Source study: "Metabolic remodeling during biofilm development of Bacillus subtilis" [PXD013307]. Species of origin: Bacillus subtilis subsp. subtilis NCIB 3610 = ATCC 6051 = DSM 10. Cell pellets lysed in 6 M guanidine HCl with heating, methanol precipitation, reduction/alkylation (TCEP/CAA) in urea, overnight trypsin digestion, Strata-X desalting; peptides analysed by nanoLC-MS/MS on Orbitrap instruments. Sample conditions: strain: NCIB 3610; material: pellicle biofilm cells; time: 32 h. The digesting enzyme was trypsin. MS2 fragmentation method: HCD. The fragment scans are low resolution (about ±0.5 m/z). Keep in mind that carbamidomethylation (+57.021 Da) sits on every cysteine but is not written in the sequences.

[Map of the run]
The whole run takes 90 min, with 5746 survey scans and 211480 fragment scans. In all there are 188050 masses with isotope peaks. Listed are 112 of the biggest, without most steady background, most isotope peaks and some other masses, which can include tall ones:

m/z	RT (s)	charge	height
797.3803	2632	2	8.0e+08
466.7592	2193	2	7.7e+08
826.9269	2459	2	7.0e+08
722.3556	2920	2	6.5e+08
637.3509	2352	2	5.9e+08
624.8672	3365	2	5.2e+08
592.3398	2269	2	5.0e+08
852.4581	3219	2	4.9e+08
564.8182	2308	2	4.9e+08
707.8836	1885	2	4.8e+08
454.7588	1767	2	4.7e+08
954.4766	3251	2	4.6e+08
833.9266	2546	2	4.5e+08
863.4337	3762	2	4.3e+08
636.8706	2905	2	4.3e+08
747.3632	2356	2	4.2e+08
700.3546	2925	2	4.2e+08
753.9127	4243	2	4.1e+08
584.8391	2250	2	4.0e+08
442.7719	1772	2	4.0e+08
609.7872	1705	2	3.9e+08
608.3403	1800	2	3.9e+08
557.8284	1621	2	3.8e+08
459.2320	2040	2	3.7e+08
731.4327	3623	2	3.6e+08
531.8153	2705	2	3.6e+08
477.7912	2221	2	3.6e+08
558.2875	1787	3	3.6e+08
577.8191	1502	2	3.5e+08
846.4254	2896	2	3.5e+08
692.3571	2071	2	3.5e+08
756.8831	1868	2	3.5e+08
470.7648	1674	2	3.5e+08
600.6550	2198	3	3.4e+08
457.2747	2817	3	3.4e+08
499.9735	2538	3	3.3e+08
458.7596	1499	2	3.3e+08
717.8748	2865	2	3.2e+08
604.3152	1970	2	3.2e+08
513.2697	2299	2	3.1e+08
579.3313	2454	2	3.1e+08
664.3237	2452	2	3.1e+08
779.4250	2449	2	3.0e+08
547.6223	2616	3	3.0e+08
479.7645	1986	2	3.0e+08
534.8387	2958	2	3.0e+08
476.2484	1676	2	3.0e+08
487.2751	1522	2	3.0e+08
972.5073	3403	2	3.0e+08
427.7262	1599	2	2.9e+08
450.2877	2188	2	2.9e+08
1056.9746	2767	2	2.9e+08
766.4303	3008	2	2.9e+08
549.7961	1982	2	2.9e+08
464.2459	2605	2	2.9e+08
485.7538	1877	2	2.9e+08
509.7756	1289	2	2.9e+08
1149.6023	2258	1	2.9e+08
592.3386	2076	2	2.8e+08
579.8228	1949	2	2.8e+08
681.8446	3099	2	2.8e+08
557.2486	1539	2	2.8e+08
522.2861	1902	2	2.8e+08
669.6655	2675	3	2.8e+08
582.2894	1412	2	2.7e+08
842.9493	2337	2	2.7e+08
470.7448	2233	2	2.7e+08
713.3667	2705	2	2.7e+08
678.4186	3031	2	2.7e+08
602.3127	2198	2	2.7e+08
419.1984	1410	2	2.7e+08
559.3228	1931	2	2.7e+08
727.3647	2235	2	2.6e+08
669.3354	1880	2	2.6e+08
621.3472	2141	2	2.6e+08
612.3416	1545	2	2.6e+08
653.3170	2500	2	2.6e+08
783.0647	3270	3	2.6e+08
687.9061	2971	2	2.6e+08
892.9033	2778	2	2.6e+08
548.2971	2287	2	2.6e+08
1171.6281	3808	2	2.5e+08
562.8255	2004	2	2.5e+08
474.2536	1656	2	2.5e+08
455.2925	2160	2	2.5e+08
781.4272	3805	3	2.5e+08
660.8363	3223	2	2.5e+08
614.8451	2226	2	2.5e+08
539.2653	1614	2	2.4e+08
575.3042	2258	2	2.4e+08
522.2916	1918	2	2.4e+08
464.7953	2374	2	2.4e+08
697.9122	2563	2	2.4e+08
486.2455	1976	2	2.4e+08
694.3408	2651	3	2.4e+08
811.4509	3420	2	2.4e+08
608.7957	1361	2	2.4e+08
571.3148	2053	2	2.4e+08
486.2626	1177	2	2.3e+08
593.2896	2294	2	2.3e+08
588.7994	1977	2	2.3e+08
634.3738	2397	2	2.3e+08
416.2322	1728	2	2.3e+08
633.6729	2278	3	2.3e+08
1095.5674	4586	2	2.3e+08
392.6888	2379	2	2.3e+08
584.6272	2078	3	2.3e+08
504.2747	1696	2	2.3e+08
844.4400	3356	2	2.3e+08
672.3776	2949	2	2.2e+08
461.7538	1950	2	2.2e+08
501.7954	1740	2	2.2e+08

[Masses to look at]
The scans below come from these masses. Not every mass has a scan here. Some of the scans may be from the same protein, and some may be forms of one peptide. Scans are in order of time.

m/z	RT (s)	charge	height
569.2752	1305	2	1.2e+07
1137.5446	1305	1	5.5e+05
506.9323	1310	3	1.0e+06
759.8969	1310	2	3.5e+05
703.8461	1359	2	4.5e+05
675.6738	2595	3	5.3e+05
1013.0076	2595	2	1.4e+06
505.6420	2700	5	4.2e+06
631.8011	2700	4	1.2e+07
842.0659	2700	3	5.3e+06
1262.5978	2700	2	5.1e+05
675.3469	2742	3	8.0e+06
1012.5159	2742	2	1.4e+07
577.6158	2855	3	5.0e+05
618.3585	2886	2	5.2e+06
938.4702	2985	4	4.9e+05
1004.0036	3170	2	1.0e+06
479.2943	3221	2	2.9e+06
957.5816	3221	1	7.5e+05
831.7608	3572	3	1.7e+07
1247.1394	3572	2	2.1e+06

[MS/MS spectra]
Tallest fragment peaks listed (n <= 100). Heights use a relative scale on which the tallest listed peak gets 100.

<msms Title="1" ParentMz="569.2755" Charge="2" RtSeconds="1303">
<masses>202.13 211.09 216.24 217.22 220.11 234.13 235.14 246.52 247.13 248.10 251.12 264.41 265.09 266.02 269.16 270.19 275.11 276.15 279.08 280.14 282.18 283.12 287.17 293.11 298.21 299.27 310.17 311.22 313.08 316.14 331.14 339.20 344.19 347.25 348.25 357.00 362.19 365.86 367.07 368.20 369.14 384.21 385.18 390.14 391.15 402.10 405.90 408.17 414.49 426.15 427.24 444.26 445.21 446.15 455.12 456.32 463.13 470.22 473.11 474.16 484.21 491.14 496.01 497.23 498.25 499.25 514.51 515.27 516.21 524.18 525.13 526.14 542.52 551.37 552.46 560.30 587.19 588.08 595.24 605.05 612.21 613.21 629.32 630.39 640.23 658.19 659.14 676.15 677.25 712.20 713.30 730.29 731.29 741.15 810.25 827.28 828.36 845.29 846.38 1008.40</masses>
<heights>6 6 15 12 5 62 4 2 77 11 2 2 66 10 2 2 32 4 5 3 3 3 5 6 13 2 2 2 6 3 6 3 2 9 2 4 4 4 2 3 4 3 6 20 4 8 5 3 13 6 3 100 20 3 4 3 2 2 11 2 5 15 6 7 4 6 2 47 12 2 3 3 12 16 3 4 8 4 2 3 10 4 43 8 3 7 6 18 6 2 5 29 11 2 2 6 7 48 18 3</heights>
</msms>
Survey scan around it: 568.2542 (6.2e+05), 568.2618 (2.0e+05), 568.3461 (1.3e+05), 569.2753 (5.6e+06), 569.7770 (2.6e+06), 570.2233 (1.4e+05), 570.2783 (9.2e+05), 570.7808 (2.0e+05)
Peaks accounted for: 234.13 is y(2)+ +SK, 347.25 is y(3)+ +I, 444.26 is y(4)+ +P, 515.27 is y(5)+ +A, 629.32 is y(6)+ +N, 730.29 is y(7)+ +T, 845.29 is y(8)+ +D, 1008.40 is y(9)+ +Y, 293.11 is b(2)+ +EY, 408.17 is b(3)+ +D, 497.23 is y(5)-H2O+, 612.21 is y(6)-NH3+, 713.30 is y(7)-NH3+, 828.36 is y(8)-NH3+, 275.11 is b(2)-H2O+, 390.14 is b(3)-H2O+, 491.14 is b(4)-H2O+, 676.15 is b(6)-H2O+, 265.09 is a(2)+, 391.15 is b(3)-H2O+ 13C, 445.21 is y(4)+ 13C, 516.21 is y(5)+ 13C, 613.21 is y(6)-NH3+ 13C, 630.39 is y(6)+ 13C, 731.29 is y(7)+ 13C, 846.38 is y(8)+ 13C
Candidate peptides:
1. EYDTNAPISK	99%

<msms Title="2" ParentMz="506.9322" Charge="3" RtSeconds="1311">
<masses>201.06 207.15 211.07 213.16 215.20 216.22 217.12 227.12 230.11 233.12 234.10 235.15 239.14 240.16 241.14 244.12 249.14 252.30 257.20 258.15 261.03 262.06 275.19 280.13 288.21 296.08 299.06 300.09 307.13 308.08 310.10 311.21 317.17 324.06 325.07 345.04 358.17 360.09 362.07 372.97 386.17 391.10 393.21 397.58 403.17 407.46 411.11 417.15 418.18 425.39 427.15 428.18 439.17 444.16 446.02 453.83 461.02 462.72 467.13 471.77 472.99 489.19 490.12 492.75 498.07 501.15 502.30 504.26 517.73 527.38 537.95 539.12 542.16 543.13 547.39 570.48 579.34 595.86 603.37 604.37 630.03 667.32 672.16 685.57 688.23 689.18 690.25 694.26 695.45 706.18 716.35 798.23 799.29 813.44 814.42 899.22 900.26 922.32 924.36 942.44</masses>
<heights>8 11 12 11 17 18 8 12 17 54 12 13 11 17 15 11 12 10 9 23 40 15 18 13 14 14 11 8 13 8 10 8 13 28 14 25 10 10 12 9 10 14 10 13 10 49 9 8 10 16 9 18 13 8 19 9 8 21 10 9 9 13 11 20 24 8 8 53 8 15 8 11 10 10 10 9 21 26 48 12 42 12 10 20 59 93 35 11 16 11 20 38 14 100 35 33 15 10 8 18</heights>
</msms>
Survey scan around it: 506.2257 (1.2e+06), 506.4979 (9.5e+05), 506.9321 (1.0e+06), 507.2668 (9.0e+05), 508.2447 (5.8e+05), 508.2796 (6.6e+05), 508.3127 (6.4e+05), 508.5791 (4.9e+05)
Peaks accounted for: 275.19 is y(2)+ +KK, 403.17 is y(3)+ +Q, 504.26 is y(4)+ +T, 603.37 is y(5)+ +V, 716.35 is y(6)+ +L, 813.44 is y(7)+ +P, 407.46 is y(7)++, 942.44 is y(8)+ +E, 471.77 is y(8)++, 579.34 is y(10)++ +SQ, 630.03 is y(11)++ +T, 261.03 is b(2)+ +ME, 362.07 is b(3)+ +T, 706.18 is b(6)+ +SQE, 258.15 is y(2)-NH3+, 688.23 is b(6)-H2O+, 233.12 is a(2)+, 604.37 is y(5)+ 13C, 814.42 is y(7)+ 13C
Candidate peptides:
1. METSQEPLVTQKK	99%

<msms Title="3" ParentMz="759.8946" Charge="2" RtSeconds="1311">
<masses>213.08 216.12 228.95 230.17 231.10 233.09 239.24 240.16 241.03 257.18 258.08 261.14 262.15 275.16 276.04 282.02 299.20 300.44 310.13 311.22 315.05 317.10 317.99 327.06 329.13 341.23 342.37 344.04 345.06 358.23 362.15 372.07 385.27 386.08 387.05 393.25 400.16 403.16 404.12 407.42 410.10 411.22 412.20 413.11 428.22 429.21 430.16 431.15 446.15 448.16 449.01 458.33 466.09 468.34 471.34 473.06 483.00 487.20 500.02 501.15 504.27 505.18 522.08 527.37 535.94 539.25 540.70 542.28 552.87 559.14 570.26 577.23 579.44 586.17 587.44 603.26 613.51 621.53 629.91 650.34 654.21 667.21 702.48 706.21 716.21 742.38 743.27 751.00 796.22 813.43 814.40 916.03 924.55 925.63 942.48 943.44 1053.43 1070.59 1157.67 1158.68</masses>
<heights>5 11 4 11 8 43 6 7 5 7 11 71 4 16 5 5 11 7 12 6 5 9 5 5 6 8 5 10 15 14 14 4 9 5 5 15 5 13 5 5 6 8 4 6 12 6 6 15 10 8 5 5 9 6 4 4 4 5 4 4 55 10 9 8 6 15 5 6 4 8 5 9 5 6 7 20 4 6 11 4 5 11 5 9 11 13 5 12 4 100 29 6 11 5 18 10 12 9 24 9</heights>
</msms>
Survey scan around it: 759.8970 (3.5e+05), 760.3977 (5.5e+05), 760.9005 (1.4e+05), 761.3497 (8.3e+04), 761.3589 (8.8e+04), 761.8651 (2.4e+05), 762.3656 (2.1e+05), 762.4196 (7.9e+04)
Same neutral mass as scan 2, at another charge and at about the same time. Shared peaks include scan 2's y(2)+, y(3)+, y(4)+, y(5)+, y(6)+, y(7)+, y(8)+ and y(11)++.
Peaks accounted for: 275.16 is y(2)+ +KK, 403.16 is y(3)+ +Q, 504.27 is y(4)+ +T, 603.26 is y(5)+ +V, 716.21 is y(6)+ +L, 813.43 is y(7)+ +P, 942.48 is y(8)+ +E, 1070.59 is y(9)+ +Q, 1157.67 is y(10)+ +S, 629.91 is y(11)++ +T, 261.14 is b(2)+ +ME, 362.15 is b(3)+ +T, 577.23 is b(5)+ +SQ, 706.21 is b(6)+ +E, 257.18 is y(2)-H2O+, 258.08 is y(2)-NH3+, 385.27 is y(3)-H2O+, 487.20 is y(4)-NH3+, 924.55 is y(8)-H2O+, 344.04 is b(3)-H2O+, 431.15 is b(4)-H2O+, 559.14 is b(5)-H2O+, 233.09 is a(2)+, 751.00 is p-H2O++, 404.12 is y(3)+ 13C, 505.18 is y(4)+ 13C, 814.40 is y(7)+ 13C, 943.44 is y(8)+ 13C, 1158.68 is y(10)+ 13C
Candidate peptides:
1. METSQEPLVTQKK	99%

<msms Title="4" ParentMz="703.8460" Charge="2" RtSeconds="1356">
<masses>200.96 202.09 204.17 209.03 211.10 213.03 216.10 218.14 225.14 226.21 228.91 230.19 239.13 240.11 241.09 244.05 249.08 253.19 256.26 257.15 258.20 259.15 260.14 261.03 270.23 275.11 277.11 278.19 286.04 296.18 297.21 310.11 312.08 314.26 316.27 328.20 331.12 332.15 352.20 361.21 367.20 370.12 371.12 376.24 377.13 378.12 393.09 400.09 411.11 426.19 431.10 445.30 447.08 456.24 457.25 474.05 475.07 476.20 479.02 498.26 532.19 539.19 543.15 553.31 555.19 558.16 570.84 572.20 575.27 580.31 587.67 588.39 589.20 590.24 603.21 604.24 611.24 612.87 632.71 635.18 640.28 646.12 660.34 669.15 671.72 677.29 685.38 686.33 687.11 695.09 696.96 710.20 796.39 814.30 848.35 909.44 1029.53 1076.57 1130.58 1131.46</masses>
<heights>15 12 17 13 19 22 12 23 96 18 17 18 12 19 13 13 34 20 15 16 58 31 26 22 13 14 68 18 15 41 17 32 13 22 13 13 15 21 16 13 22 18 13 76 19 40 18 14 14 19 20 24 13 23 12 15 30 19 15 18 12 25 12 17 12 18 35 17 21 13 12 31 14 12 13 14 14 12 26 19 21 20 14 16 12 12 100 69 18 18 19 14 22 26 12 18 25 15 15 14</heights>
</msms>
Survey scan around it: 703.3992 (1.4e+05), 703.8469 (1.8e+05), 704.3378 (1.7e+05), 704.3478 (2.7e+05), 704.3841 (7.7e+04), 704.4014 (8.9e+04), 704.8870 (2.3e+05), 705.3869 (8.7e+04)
Peaks accounted for: 275.11 is y(2)+ +QK, 376.24 is y(3)+ +T, 475.07 is y(4)+ +V, 588.39 is y(5)+ +L, 685.38 is y(6)+ +P, 1029.53 is y(9)+ +SQE, 1130.58 is y(10)+ +T, 277.11 is b(2)+ +M[+15.9949]E, 378.12 is b(3)+ +T, 257.15 is y(2)-H2O+, 796.39 is y(7)-H2O+, 447.08 is b(4)-H2O+, 575.27 is b(5)-H2O+, 249.08 is a(2)+, 695.09 is p-H2O++, 377.13 is y(3)+ 13C, 589.20 is y(5)+ 13C
Candidate peptides:
1. M[+15.9949]ETSQEPLVTQK	99%

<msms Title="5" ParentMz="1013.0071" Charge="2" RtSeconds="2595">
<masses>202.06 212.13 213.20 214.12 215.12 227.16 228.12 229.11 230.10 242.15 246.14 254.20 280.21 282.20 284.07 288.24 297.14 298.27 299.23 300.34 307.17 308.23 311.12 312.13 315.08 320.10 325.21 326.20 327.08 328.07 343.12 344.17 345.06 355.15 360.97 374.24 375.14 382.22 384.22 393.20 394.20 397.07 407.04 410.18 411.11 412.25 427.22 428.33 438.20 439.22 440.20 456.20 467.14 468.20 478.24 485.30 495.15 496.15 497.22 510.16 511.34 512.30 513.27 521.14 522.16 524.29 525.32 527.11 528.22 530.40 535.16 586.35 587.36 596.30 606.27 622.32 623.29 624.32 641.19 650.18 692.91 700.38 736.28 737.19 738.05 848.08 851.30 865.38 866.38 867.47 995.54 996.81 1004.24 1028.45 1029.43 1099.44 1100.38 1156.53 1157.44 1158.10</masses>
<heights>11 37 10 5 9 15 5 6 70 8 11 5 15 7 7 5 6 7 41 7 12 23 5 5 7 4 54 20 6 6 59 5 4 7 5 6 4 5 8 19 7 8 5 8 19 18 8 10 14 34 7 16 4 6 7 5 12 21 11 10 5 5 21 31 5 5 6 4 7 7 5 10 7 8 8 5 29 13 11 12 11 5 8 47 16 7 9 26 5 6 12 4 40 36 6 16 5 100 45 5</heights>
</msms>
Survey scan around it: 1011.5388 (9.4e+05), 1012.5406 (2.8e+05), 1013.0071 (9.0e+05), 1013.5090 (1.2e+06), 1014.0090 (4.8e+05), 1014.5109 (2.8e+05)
Peaks accounted for: 246.14 is y(2)+ +AR, 393.20 is y(3)+ +F, 521.14 is y(4)+ +Q, 650.18 is y(5)+ +E, 737.19 is y(6)+ +S, 865.38 is y(7)+ +Q, 1028.45 is y(8)+ +Y, 1099.44 is y(9)+ +A, 1156.53 is y(10)+ +G, 692.91 is y(12)++ +IN[+0.9840], 230.10 is b(2)+ +QT, 343.12 is b(3)+ +L, 456.20 is b(4)+ +L, 513.27 is b(5)+ +G, 641.19 is b(6)+ +Q, 229.11 is y(2)-NH3+, 212.13 is b(2)-H2O+, 325.21 is b(3)-H2O+, 438.20 is b(4)-H2O+, 439.22 is b(4)-NH3+, 496.15 is b(5)-NH3+, 623.29 is b(6)-H2O+, 202.06 is a(2)+, 315.08 is a(3)+, 428.33 is a(4)+, 485.30 is a(5)+, 1004.24 is p-H2O++, 394.20 is y(3)+ 13C, 440.20 is b(4)-NH3+ 13C, 522.16 is y(4)+ 13C, 738.05 is y(6)+ 13C, 866.38 is y(7)+ 13C, 1029.43 is y(8)+ 13C, 1100.38 is y(9)+ 13C, 1157.44 is y(10)+ 13C
Candidate peptides:
1. QTLLGQIN[+0.9840]GAYQSEQFAR	98%

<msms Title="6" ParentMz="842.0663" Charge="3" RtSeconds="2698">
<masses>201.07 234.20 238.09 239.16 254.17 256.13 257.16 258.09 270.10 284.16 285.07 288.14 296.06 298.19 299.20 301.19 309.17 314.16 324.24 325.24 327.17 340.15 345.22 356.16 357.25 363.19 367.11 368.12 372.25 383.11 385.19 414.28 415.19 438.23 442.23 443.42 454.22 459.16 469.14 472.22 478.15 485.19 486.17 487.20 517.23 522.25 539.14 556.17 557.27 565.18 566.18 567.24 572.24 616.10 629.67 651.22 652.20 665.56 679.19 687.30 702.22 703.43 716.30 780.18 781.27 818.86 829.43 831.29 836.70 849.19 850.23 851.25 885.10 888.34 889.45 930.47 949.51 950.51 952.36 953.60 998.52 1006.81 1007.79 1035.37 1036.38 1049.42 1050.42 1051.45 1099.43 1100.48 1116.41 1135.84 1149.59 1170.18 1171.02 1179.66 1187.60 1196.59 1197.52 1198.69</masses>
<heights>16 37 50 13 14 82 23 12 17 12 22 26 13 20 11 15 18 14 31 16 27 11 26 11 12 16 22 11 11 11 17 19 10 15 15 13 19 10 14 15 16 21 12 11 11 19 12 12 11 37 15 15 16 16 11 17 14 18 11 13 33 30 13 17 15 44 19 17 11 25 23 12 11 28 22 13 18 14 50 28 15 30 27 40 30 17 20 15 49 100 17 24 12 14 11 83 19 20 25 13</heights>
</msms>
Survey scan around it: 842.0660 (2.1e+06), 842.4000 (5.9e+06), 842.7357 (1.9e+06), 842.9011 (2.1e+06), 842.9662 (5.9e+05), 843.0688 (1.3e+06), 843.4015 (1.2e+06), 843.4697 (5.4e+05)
Peaks accounted for: 234.20 is y(2)+ +SK, 363.19 is y(3)+ +E, 478.15 is y(4)+ +D, 565.18 is y(5)+ +S, 702.22 is y(6)+ +H, 1049.42 is y(9)+ +TVF, 1196.59 is y(10)+ +F, 949.51 is y(15)++, 1006.81 is y(16)++ +N, 1099.43 is y(17)++ +W, 256.13 is b(3)+ +APS, 327.17 is b(4)+ +A, 831.29 is y(7)-H2O+, 238.09 is b(3)-H2O+, 309.17 is b(4)-H2O+, 566.18 is y(5)+ 13C
Candidate peptides:
1. APSAWNLQHWHFTVFHSDESK	99%

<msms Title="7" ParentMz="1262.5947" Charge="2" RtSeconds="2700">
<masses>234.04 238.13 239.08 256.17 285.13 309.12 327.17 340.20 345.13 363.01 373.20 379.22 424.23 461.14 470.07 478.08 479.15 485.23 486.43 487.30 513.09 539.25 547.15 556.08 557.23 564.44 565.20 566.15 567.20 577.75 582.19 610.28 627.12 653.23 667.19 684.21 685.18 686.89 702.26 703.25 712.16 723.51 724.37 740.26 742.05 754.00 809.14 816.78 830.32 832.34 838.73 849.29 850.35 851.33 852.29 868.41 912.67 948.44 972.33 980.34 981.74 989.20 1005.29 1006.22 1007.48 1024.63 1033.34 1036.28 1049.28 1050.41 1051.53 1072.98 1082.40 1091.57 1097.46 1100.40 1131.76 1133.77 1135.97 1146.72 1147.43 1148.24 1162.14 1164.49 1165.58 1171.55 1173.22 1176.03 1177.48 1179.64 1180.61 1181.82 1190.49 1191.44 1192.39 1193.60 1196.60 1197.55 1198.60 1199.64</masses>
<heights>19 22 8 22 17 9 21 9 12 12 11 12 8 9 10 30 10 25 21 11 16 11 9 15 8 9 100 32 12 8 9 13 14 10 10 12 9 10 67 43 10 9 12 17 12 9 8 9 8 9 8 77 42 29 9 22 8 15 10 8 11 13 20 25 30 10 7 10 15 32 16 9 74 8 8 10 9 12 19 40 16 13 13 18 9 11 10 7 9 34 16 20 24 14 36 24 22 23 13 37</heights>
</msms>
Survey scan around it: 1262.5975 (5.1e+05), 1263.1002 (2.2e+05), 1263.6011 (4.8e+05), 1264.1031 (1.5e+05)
Same neutral mass as scan 6, at another charge and at about the same time. Shared peaks include scan 6's b(3)+, b(4)+, y(2)+, y(3)+, y(4)+, y(5)+, y(6)+ and y(10)+.
Peaks accounted for: 234.04 is y(2)+ +SK, 363.01 is y(3)+ +E, 478.08 is y(4)+ +D, 565.20 is y(5)+ +S, 702.26 is y(6)+ +H, 849.29 is y(7)+ +F, 948.44 is y(8)+ +V, 1196.60 is y(10)+ +FT, 256.17 is b(3)+ +APS, 327.17 is b(4)+ +A, 513.09 is b(5)+ +W, 627.12 is b(6)+ +N, 740.26 is b(7)+ +L, 868.41 is b(8)+ +Q, 345.13 is y(3)-H2O+, 461.14 is y(4)-NH3+, 547.15 is y(5)-H2O+, 684.21 is y(6)-H2O+, 832.34 is y(7)-NH3+, 238.13 is b(3)-H2O+, 309.12 is b(4)-H2O+, 610.28 is b(6)-NH3+, 485.23 is a(5)+, 479.15 is y(4)+ 13C, 566.15 is y(5)+ 13C, 850.35 is y(7)+ 13C
Candidate peptides:
1. APSAWNLQHWHFTVFHSDESK	99%

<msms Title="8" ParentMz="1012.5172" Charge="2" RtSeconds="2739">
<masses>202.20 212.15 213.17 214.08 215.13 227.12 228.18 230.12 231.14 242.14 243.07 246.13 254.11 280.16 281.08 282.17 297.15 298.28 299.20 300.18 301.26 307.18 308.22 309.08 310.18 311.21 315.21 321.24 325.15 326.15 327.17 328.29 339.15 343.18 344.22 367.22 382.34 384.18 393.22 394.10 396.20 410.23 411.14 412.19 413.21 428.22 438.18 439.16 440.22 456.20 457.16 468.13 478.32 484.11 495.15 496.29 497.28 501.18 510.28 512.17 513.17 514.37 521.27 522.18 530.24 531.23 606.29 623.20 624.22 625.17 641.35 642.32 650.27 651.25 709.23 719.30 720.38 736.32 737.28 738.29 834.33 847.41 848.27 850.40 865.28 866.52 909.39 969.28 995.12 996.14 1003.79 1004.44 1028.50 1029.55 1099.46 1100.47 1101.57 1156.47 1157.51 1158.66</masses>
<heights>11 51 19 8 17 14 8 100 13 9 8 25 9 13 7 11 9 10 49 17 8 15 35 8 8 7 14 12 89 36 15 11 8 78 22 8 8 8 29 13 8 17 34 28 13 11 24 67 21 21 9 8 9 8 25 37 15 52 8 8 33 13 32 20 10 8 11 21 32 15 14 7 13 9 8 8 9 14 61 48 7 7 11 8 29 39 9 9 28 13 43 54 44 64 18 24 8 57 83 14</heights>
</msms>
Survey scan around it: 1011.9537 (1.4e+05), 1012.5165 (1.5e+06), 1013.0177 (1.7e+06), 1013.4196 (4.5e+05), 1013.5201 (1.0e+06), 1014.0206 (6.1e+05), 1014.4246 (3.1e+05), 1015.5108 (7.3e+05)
Relative to scan 5, the neutral mass is about 0.98 Da lighter. Shared peaks include that scan's y(3)+, y(4)+, y(5)+, y(6)+, y(7)+, y(8)+, y(9)+ and y(10)+.
Peaks accounted for: 246.13 is y(2)+ +AR, 393.22 is y(3)+ +F, 521.27 is y(4)+ +Q, 650.27 is y(5)+ +E, 737.28 is y(6)+ +S, 865.28 is y(7)+ +Q, 1028.50 is y(8)+ +Y, 1099.46 is y(9)+ +A, 1156.47 is y(10)+ +G, 230.12 is b(2)+ +QT, 343.18 is b(3)+ +L, 456.20 is b(4)+ +L, 513.17 is b(5)+ +G, 641.35 is b(6)+ +Q, 719.30 is y(6)-H2O+, 847.41 is y(7)-H2O+, 212.15 is b(2)-H2O+, 325.15 is b(3)-H2O+, 438.18 is b(4)-H2O+, 439.16 is b(4)-NH3+, 496.29 is b(5)-NH3+, 736.32 is b(7)-H2O+, 850.40 is b(8)-H2O+, 202.20 is a(2)+, 315.21 is a(3)+, 428.22 is a(4)+, 1003.79 is p-H2O++, 1004.44 is p-NH3++, 440.22 is b(4)-NH3+ 13C, 497.28 is b(5)-NH3+ 13C, 642.32 is b(6)+ 13C
Candidate peptides:
1. QTLLGQINGAYQSEQFAR	99%

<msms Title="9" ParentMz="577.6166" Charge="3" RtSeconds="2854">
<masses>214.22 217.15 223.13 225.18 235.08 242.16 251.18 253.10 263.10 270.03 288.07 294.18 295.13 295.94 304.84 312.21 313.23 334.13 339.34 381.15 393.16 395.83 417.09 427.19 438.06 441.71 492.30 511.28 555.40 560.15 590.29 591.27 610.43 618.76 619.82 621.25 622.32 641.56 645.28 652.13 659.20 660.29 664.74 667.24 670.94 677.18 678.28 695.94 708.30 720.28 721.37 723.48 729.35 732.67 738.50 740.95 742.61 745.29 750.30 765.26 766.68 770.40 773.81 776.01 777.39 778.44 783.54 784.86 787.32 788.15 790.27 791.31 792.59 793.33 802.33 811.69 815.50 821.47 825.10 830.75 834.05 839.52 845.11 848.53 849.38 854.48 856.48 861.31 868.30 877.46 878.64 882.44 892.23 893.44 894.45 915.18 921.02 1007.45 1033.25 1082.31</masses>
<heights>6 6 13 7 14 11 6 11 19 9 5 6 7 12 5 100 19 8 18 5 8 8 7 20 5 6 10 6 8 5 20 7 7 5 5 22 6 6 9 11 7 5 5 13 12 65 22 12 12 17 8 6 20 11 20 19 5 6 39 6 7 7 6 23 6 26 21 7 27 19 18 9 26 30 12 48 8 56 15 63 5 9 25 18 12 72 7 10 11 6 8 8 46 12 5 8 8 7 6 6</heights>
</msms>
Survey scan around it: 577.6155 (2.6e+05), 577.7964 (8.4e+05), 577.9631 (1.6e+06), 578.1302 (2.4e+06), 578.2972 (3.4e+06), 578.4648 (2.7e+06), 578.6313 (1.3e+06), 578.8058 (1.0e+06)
Peaks accounted for: none
Candidate peptides: not identified

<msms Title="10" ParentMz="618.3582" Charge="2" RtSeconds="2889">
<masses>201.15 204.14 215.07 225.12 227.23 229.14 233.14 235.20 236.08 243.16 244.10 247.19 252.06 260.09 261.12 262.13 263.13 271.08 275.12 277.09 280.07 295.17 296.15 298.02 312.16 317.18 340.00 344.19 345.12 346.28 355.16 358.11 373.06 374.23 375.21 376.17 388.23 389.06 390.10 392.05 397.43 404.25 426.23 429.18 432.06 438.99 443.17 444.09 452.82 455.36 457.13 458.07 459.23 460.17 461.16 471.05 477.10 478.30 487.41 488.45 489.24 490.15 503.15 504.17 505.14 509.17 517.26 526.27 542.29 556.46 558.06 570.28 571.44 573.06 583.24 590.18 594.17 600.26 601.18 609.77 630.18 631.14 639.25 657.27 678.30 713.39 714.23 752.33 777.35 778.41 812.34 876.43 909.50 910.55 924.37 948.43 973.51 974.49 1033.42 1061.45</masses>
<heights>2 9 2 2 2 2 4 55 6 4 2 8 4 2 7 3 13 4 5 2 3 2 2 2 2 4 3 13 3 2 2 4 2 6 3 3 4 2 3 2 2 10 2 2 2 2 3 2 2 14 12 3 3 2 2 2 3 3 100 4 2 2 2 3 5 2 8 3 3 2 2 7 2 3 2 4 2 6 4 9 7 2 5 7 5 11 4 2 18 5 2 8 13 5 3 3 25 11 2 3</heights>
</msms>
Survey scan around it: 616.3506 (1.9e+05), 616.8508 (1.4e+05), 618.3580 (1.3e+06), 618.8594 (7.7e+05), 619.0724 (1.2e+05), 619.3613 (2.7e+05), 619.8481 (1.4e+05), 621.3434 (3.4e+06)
Peaks accounted for: 204.14 is y(2)+ +GK, 317.18 is y(3)+ +I, 404.25 is y(4)+ +S, 517.26 is y(5)+ +L, 777.35 is y(7)+ +M[+15.9949]L, 876.43 is y(8)+ +V, 973.51 is y(9)+ +P, 487.41 is y(9)++, 263.13 is b(2)+ +YV, 459.23 is b(4)+ +PV, 235.20 is a(2)+, 778.41 is y(7)+ 13C, 974.49 is y(9)+ 13C
Candidate peptides:
1. YVPVM[+15.9949]LLSIGK	50%
2. YVPVM[+15.9949]LISIGK	50%

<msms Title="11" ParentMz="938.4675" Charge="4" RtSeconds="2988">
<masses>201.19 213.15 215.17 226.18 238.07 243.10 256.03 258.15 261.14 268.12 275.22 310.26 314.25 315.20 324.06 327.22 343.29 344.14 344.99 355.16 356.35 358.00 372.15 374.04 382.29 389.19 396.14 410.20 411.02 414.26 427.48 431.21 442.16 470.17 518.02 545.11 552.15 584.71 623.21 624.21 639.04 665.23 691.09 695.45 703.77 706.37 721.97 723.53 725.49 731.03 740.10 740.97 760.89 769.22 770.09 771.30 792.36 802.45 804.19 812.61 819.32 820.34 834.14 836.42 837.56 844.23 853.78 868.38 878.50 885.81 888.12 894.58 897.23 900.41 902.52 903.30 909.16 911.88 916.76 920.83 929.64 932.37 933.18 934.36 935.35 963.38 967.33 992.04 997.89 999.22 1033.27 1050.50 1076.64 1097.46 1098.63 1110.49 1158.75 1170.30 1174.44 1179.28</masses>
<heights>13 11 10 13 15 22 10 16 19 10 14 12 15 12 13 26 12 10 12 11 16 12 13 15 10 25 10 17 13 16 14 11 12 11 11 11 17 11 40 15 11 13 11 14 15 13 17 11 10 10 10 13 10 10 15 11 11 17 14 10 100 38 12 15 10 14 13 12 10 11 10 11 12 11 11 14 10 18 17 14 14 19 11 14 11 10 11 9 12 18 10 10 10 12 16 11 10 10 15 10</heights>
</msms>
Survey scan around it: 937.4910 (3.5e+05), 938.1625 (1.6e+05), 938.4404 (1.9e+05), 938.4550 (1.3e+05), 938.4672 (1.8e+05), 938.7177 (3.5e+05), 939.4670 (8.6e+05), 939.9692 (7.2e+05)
Peaks accounted for: 275.22 is y(2)+ +QK, 389.19 is y(3)+ +N, 552.15 is y(4)+ +Y, 623.21 is y(5)+ +A, 819.32 is y(7)+ +PV, 932.37 is y(8)+ +L, 256.03 is b(3)+ +APS, 868.38 is b(8)+, 1174.44 is y(10)+ or b(10)-NH3+, 624.21 is y(5)+ 13C, 820.34 is y(7)+ 13C, 933.18 is y(8)+ 13C
Candidate peptides:
1. APSAWNLQHWHFTVFHSDESKAELLPVAYNQK	99%

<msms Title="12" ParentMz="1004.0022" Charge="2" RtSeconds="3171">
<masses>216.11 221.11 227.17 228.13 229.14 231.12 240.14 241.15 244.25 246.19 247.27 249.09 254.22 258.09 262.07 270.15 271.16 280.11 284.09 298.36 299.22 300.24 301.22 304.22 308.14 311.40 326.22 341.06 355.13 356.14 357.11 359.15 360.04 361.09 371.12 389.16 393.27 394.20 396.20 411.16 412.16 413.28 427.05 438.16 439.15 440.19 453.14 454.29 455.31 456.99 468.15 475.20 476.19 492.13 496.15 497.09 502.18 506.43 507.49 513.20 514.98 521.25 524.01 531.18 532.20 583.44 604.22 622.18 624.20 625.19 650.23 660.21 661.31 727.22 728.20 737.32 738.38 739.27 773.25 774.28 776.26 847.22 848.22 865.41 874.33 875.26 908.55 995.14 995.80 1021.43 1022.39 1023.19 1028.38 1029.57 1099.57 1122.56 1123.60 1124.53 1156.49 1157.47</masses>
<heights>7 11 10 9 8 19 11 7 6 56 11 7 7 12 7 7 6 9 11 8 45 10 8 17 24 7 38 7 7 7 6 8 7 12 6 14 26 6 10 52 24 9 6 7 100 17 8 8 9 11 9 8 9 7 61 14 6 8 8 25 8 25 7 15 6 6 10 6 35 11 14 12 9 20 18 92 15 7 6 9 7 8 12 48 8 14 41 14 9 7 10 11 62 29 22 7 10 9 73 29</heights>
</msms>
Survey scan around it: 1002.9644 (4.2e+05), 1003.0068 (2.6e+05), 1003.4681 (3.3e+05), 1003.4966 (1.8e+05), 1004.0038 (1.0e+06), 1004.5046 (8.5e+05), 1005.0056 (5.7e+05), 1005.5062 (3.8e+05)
Compared with scan 8, this peptide measures about 17.03 Da lighter. The peaks in common include that scan's y(2)+, y(3)+, y(4)+, y(5)+, y(7)+, y(8)+, y(9)+ and y(10)+. Moved by the same mass: that scan's b(3)+ to 326.22, b(4)+ to 439.15, b(5)+ to 496.15, b(6)+ to 624.20.
Peaks accounted for: 246.19 is y(2)+ +AR, 393.27 is y(3)+ +F, 521.25 is y(4)+ +Q, 650.23 is y(5)+ +E, 865.41 is y(7)+ +QS, 1028.38 is y(8)+ +Y, 1099.57 is y(9)+ +A, 1156.49 is y(10)+ +G, 326.22 is b(3)+ +[-17.0265]-QTL, 439.15 is b(4)+ +L, 496.15 is b(5)+ +G, 624.20 is b(6)+ +Q, 908.55 is b(9)+ +ING, 308.14 is b(3)-H2O+, 411.16 is a(4)+, 468.15 is a(5)+, 737.32 is y(6)+ or b(7)+, 995.14 is p-H2O++, 394.20 is y(3)+ 13C, 440.19 is b(4)+ 13C, 497.09 is b(5)+ 13C, 625.19 is b(6)+ 13C, 1029.57 is y(8)+ 13C, 1157.47 is y(10)+ 13C
Candidate peptides:
1. [-17.0265]-QTLLGQINGAYQSEQFAR	99%

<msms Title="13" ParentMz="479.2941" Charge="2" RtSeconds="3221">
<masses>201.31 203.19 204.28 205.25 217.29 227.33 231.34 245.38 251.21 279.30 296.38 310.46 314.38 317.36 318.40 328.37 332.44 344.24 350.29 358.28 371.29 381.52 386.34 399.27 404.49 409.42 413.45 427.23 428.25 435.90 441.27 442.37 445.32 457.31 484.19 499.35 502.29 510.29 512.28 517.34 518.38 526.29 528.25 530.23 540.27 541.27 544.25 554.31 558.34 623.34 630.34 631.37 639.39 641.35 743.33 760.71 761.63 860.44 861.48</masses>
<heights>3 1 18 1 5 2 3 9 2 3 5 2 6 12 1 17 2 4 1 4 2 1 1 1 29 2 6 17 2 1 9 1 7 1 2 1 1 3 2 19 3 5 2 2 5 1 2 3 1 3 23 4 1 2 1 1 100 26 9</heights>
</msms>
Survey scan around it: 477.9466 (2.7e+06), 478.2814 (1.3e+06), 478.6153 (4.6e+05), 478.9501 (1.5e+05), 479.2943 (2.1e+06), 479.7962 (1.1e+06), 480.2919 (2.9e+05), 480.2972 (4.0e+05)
Peaks accounted for: 204.28 is y(2)+ +GK, 317.36 is y(3)+ +I, 404.49 is y(4)+ +S, 517.34 is y(5)+ +I, 630.34 is y(6)+ +L, 761.63 is y(7)+ +M, 860.44 is y(8)+ +V, 328.37 is b(3)+ +PVM, 441.27 is b(4)+ +L, 554.31 is b(5)+ +I, 641.35 is b(6)+ +S, 623.34 is b(6)-H2O+, 413.45 is a(4)+, 442.37 is b(4)+ 13C, 518.38 is y(5)+ 13C, 631.37 is y(6)+ 13C, 861.48 is y(8)+ 13C
Candidate peptides:
1. PVMLISIGK	90%
2. PVMLLSIGK	5%

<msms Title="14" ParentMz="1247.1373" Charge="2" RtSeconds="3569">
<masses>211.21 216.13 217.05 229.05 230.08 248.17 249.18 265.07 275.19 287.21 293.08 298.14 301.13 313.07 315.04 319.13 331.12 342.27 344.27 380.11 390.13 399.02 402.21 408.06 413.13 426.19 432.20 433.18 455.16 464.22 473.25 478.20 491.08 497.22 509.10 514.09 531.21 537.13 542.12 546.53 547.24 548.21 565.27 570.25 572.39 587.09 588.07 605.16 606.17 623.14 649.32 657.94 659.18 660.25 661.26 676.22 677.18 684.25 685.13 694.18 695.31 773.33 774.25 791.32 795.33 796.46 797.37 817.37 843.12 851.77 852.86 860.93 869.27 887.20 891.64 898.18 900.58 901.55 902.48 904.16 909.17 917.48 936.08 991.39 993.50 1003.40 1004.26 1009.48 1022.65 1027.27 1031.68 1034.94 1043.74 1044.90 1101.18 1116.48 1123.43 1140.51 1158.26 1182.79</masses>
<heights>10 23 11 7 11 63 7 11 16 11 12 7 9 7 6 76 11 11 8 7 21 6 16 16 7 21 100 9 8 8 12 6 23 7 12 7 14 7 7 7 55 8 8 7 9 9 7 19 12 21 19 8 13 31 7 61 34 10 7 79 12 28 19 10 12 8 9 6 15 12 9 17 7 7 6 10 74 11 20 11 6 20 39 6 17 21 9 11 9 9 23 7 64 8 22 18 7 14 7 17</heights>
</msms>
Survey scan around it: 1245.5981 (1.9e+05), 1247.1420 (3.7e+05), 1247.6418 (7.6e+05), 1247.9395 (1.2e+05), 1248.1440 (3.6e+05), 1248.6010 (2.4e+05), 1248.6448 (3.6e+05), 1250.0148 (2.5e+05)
Peaks accounted for: 248.17 is y(2)+ +TK, 319.13 is y(3)+ +A, 432.20 is y(4)+ +L, 547.24 is y(5)+ +D, 660.25 is y(6)+ +L, 902.48 is y(8)+ +EL, 1003.40 is y(9)+ +T, 1116.48 is y(10)+ +L, 795.33 is y(14)++, 900.58 is y(16)++ +PI, 936.08 is y(17)++ +A, 1043.74 is y(19)++ +TN, 1101.18 is y(20)++ +D, 293.08 is b(2)+ +EY, 408.06 is b(3)+ +D, 509.10 is b(4)+ +T, 623.14 is b(5)+ +N, 694.18 is b(6)+ +A, 791.32 is b(7)+ +P, 991.39 is b(9)+ +IS, 230.08 is y(2)-H2O+, 301.13 is y(3)-H2O+, 390.13 is b(3)-H2O+, 491.08 is b(4)-H2O+, 605.16 is b(5)-H2O+, 676.22 is b(6)-H2O+, 887.20 is b(8)-NH3+, 265.07 is a(2)+, 380.11 is a(3)+, 773.33 is y(7)+ or b(7)-H2O+, 433.18 is y(4)+ 13C, 548.21 is y(5)+ 13C, 661.26 is y(6)+ 13C, 677.18 is b(6)-H2O+ 13C, 695.31 is b(6)+ 13C, 1004.26 is y(9)+ 13C
Candidate peptides:
1. EYDTNAPISKEELTELLDLATK	99%

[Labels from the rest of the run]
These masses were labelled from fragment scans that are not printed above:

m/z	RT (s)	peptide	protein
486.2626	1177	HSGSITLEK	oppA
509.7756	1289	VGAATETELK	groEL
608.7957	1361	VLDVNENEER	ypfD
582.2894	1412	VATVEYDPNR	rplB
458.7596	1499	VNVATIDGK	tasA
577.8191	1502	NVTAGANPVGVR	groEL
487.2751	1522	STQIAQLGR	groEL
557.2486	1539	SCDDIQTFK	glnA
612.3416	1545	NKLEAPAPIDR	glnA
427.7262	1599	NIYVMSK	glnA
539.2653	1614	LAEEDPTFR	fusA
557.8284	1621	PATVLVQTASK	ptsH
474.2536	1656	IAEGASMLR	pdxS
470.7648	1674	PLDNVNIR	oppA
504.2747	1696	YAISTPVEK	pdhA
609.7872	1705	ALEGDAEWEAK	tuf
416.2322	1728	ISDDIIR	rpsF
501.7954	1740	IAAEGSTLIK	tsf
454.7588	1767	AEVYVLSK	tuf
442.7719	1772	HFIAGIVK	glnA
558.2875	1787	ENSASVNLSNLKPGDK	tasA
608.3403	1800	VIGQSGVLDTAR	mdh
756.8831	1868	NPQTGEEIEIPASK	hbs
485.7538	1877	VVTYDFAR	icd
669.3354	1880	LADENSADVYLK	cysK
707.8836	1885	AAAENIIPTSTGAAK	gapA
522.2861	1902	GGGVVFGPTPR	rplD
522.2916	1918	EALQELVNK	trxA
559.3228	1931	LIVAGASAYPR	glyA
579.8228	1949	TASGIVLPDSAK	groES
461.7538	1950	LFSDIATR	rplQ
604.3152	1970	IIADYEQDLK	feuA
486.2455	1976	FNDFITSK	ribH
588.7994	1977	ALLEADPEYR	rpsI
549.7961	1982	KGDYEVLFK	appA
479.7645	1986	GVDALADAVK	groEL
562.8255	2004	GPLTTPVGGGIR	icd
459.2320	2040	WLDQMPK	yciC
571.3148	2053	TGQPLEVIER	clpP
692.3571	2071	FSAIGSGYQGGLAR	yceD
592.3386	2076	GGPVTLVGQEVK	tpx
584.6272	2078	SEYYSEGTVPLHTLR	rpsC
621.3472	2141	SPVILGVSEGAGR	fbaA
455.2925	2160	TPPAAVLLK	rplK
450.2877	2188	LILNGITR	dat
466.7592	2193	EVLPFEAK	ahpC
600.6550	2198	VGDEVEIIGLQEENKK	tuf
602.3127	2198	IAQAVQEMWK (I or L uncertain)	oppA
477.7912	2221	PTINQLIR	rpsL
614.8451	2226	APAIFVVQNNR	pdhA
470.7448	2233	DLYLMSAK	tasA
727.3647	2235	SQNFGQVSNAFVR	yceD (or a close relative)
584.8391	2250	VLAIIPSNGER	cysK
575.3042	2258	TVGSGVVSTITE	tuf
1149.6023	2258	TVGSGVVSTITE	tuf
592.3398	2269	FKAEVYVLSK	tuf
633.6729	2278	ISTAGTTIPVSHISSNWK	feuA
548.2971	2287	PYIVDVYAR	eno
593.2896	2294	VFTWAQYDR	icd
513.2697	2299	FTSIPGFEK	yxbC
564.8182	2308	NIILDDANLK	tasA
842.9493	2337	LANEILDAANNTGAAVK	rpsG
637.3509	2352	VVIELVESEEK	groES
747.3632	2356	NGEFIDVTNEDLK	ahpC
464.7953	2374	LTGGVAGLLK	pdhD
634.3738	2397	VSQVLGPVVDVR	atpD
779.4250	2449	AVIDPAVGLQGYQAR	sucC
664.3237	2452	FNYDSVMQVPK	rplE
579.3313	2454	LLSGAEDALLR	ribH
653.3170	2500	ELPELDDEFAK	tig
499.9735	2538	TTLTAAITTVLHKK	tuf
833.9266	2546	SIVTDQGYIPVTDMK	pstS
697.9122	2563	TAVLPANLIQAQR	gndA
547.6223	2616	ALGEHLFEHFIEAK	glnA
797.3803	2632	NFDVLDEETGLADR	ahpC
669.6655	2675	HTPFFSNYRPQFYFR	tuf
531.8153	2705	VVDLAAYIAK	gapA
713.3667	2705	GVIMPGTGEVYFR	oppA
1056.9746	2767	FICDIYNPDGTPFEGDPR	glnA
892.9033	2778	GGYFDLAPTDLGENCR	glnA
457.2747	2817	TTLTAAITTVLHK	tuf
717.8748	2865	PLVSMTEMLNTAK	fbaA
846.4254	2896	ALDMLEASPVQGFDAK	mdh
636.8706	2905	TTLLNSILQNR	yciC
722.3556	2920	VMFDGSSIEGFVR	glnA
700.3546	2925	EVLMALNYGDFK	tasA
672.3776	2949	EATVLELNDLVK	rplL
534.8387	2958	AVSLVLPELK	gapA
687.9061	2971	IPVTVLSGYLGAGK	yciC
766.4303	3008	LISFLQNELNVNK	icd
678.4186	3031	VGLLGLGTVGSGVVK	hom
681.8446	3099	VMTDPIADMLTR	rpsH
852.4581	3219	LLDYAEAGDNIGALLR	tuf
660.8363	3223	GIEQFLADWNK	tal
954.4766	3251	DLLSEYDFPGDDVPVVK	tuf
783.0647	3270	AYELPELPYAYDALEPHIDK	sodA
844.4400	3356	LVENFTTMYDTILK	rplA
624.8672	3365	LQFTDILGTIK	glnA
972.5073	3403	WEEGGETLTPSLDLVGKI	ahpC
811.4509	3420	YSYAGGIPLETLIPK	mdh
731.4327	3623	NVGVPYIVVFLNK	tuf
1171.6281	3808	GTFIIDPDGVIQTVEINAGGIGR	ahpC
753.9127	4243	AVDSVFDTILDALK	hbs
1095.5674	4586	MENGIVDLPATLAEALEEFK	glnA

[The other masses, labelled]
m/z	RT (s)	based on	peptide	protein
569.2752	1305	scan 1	EYDTNAPISK	yodC
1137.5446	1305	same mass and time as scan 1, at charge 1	EYDTNAPISK	yodC
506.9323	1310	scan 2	METSQEPLVTQKK	yoeA
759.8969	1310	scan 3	METSQEPLVTQKK	yoeA
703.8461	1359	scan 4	M[+15.9949]ETSQEPLVTQK	yoeA
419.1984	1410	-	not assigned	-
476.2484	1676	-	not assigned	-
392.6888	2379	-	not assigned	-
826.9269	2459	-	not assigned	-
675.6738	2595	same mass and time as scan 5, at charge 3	QTLLGQIN[+0.9840]GAYQSEQFAR	yodC
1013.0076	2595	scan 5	QTLLGQIN[+0.9840]GAYQSEQFAR	yodC
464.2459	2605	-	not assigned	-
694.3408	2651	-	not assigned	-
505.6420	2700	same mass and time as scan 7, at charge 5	APSAWNLQHWHFTVFHSDESK	yodC
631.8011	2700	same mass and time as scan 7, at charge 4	APSAWNLQHWHFTVFHSDESK	yodC
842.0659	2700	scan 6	APSAWNLQHWHFTVFHSDESK	yodC
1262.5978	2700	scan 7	APSAWNLQHWHFTVFHSDESK	yodC
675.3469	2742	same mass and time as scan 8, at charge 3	QTLLGQINGAYQSEQFAR	yodC
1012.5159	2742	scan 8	QTLLGQINGAYQSEQFAR	yodC
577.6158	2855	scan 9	not assigned	-
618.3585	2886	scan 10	YVPVM[+15.9949]LLSIGK (I or L uncertain)	yodC (or a close relative)
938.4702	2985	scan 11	APSAWNLQHWHFTVFHSDESKAELLPVAYNQK	yodC
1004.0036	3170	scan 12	[-17.0265]-QTLLGQINGAYQSEQFAR	yodC
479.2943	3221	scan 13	PVMLISIGK	yodC (or a close relative)
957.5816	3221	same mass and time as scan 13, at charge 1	PVMLISIGK	yodC (or a close relative)
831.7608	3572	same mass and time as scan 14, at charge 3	EYDTNAPISKEELTELLDLATK	yodC
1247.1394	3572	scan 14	EYDTNAPISKEELTELLDLATK	yodC
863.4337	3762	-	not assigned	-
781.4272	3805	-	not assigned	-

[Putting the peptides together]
- Scans 1, 5, 6, 7, 8, 10, 11, 12, 13 and 14: 7 peptides of Putative NAD(P)H nitroreductase YodC (yodC, P81102). These scans cover residues 16-69, 109-126 and 172-182 of its 202 residues. 2 of the peptides could also come from a close relative.
- Scans 2, 3 and 4: 2 peptides of Probable multidrug resistance protein YoeA (yoeA, O34474). These scans cover residues 1-13 of its 463 residues.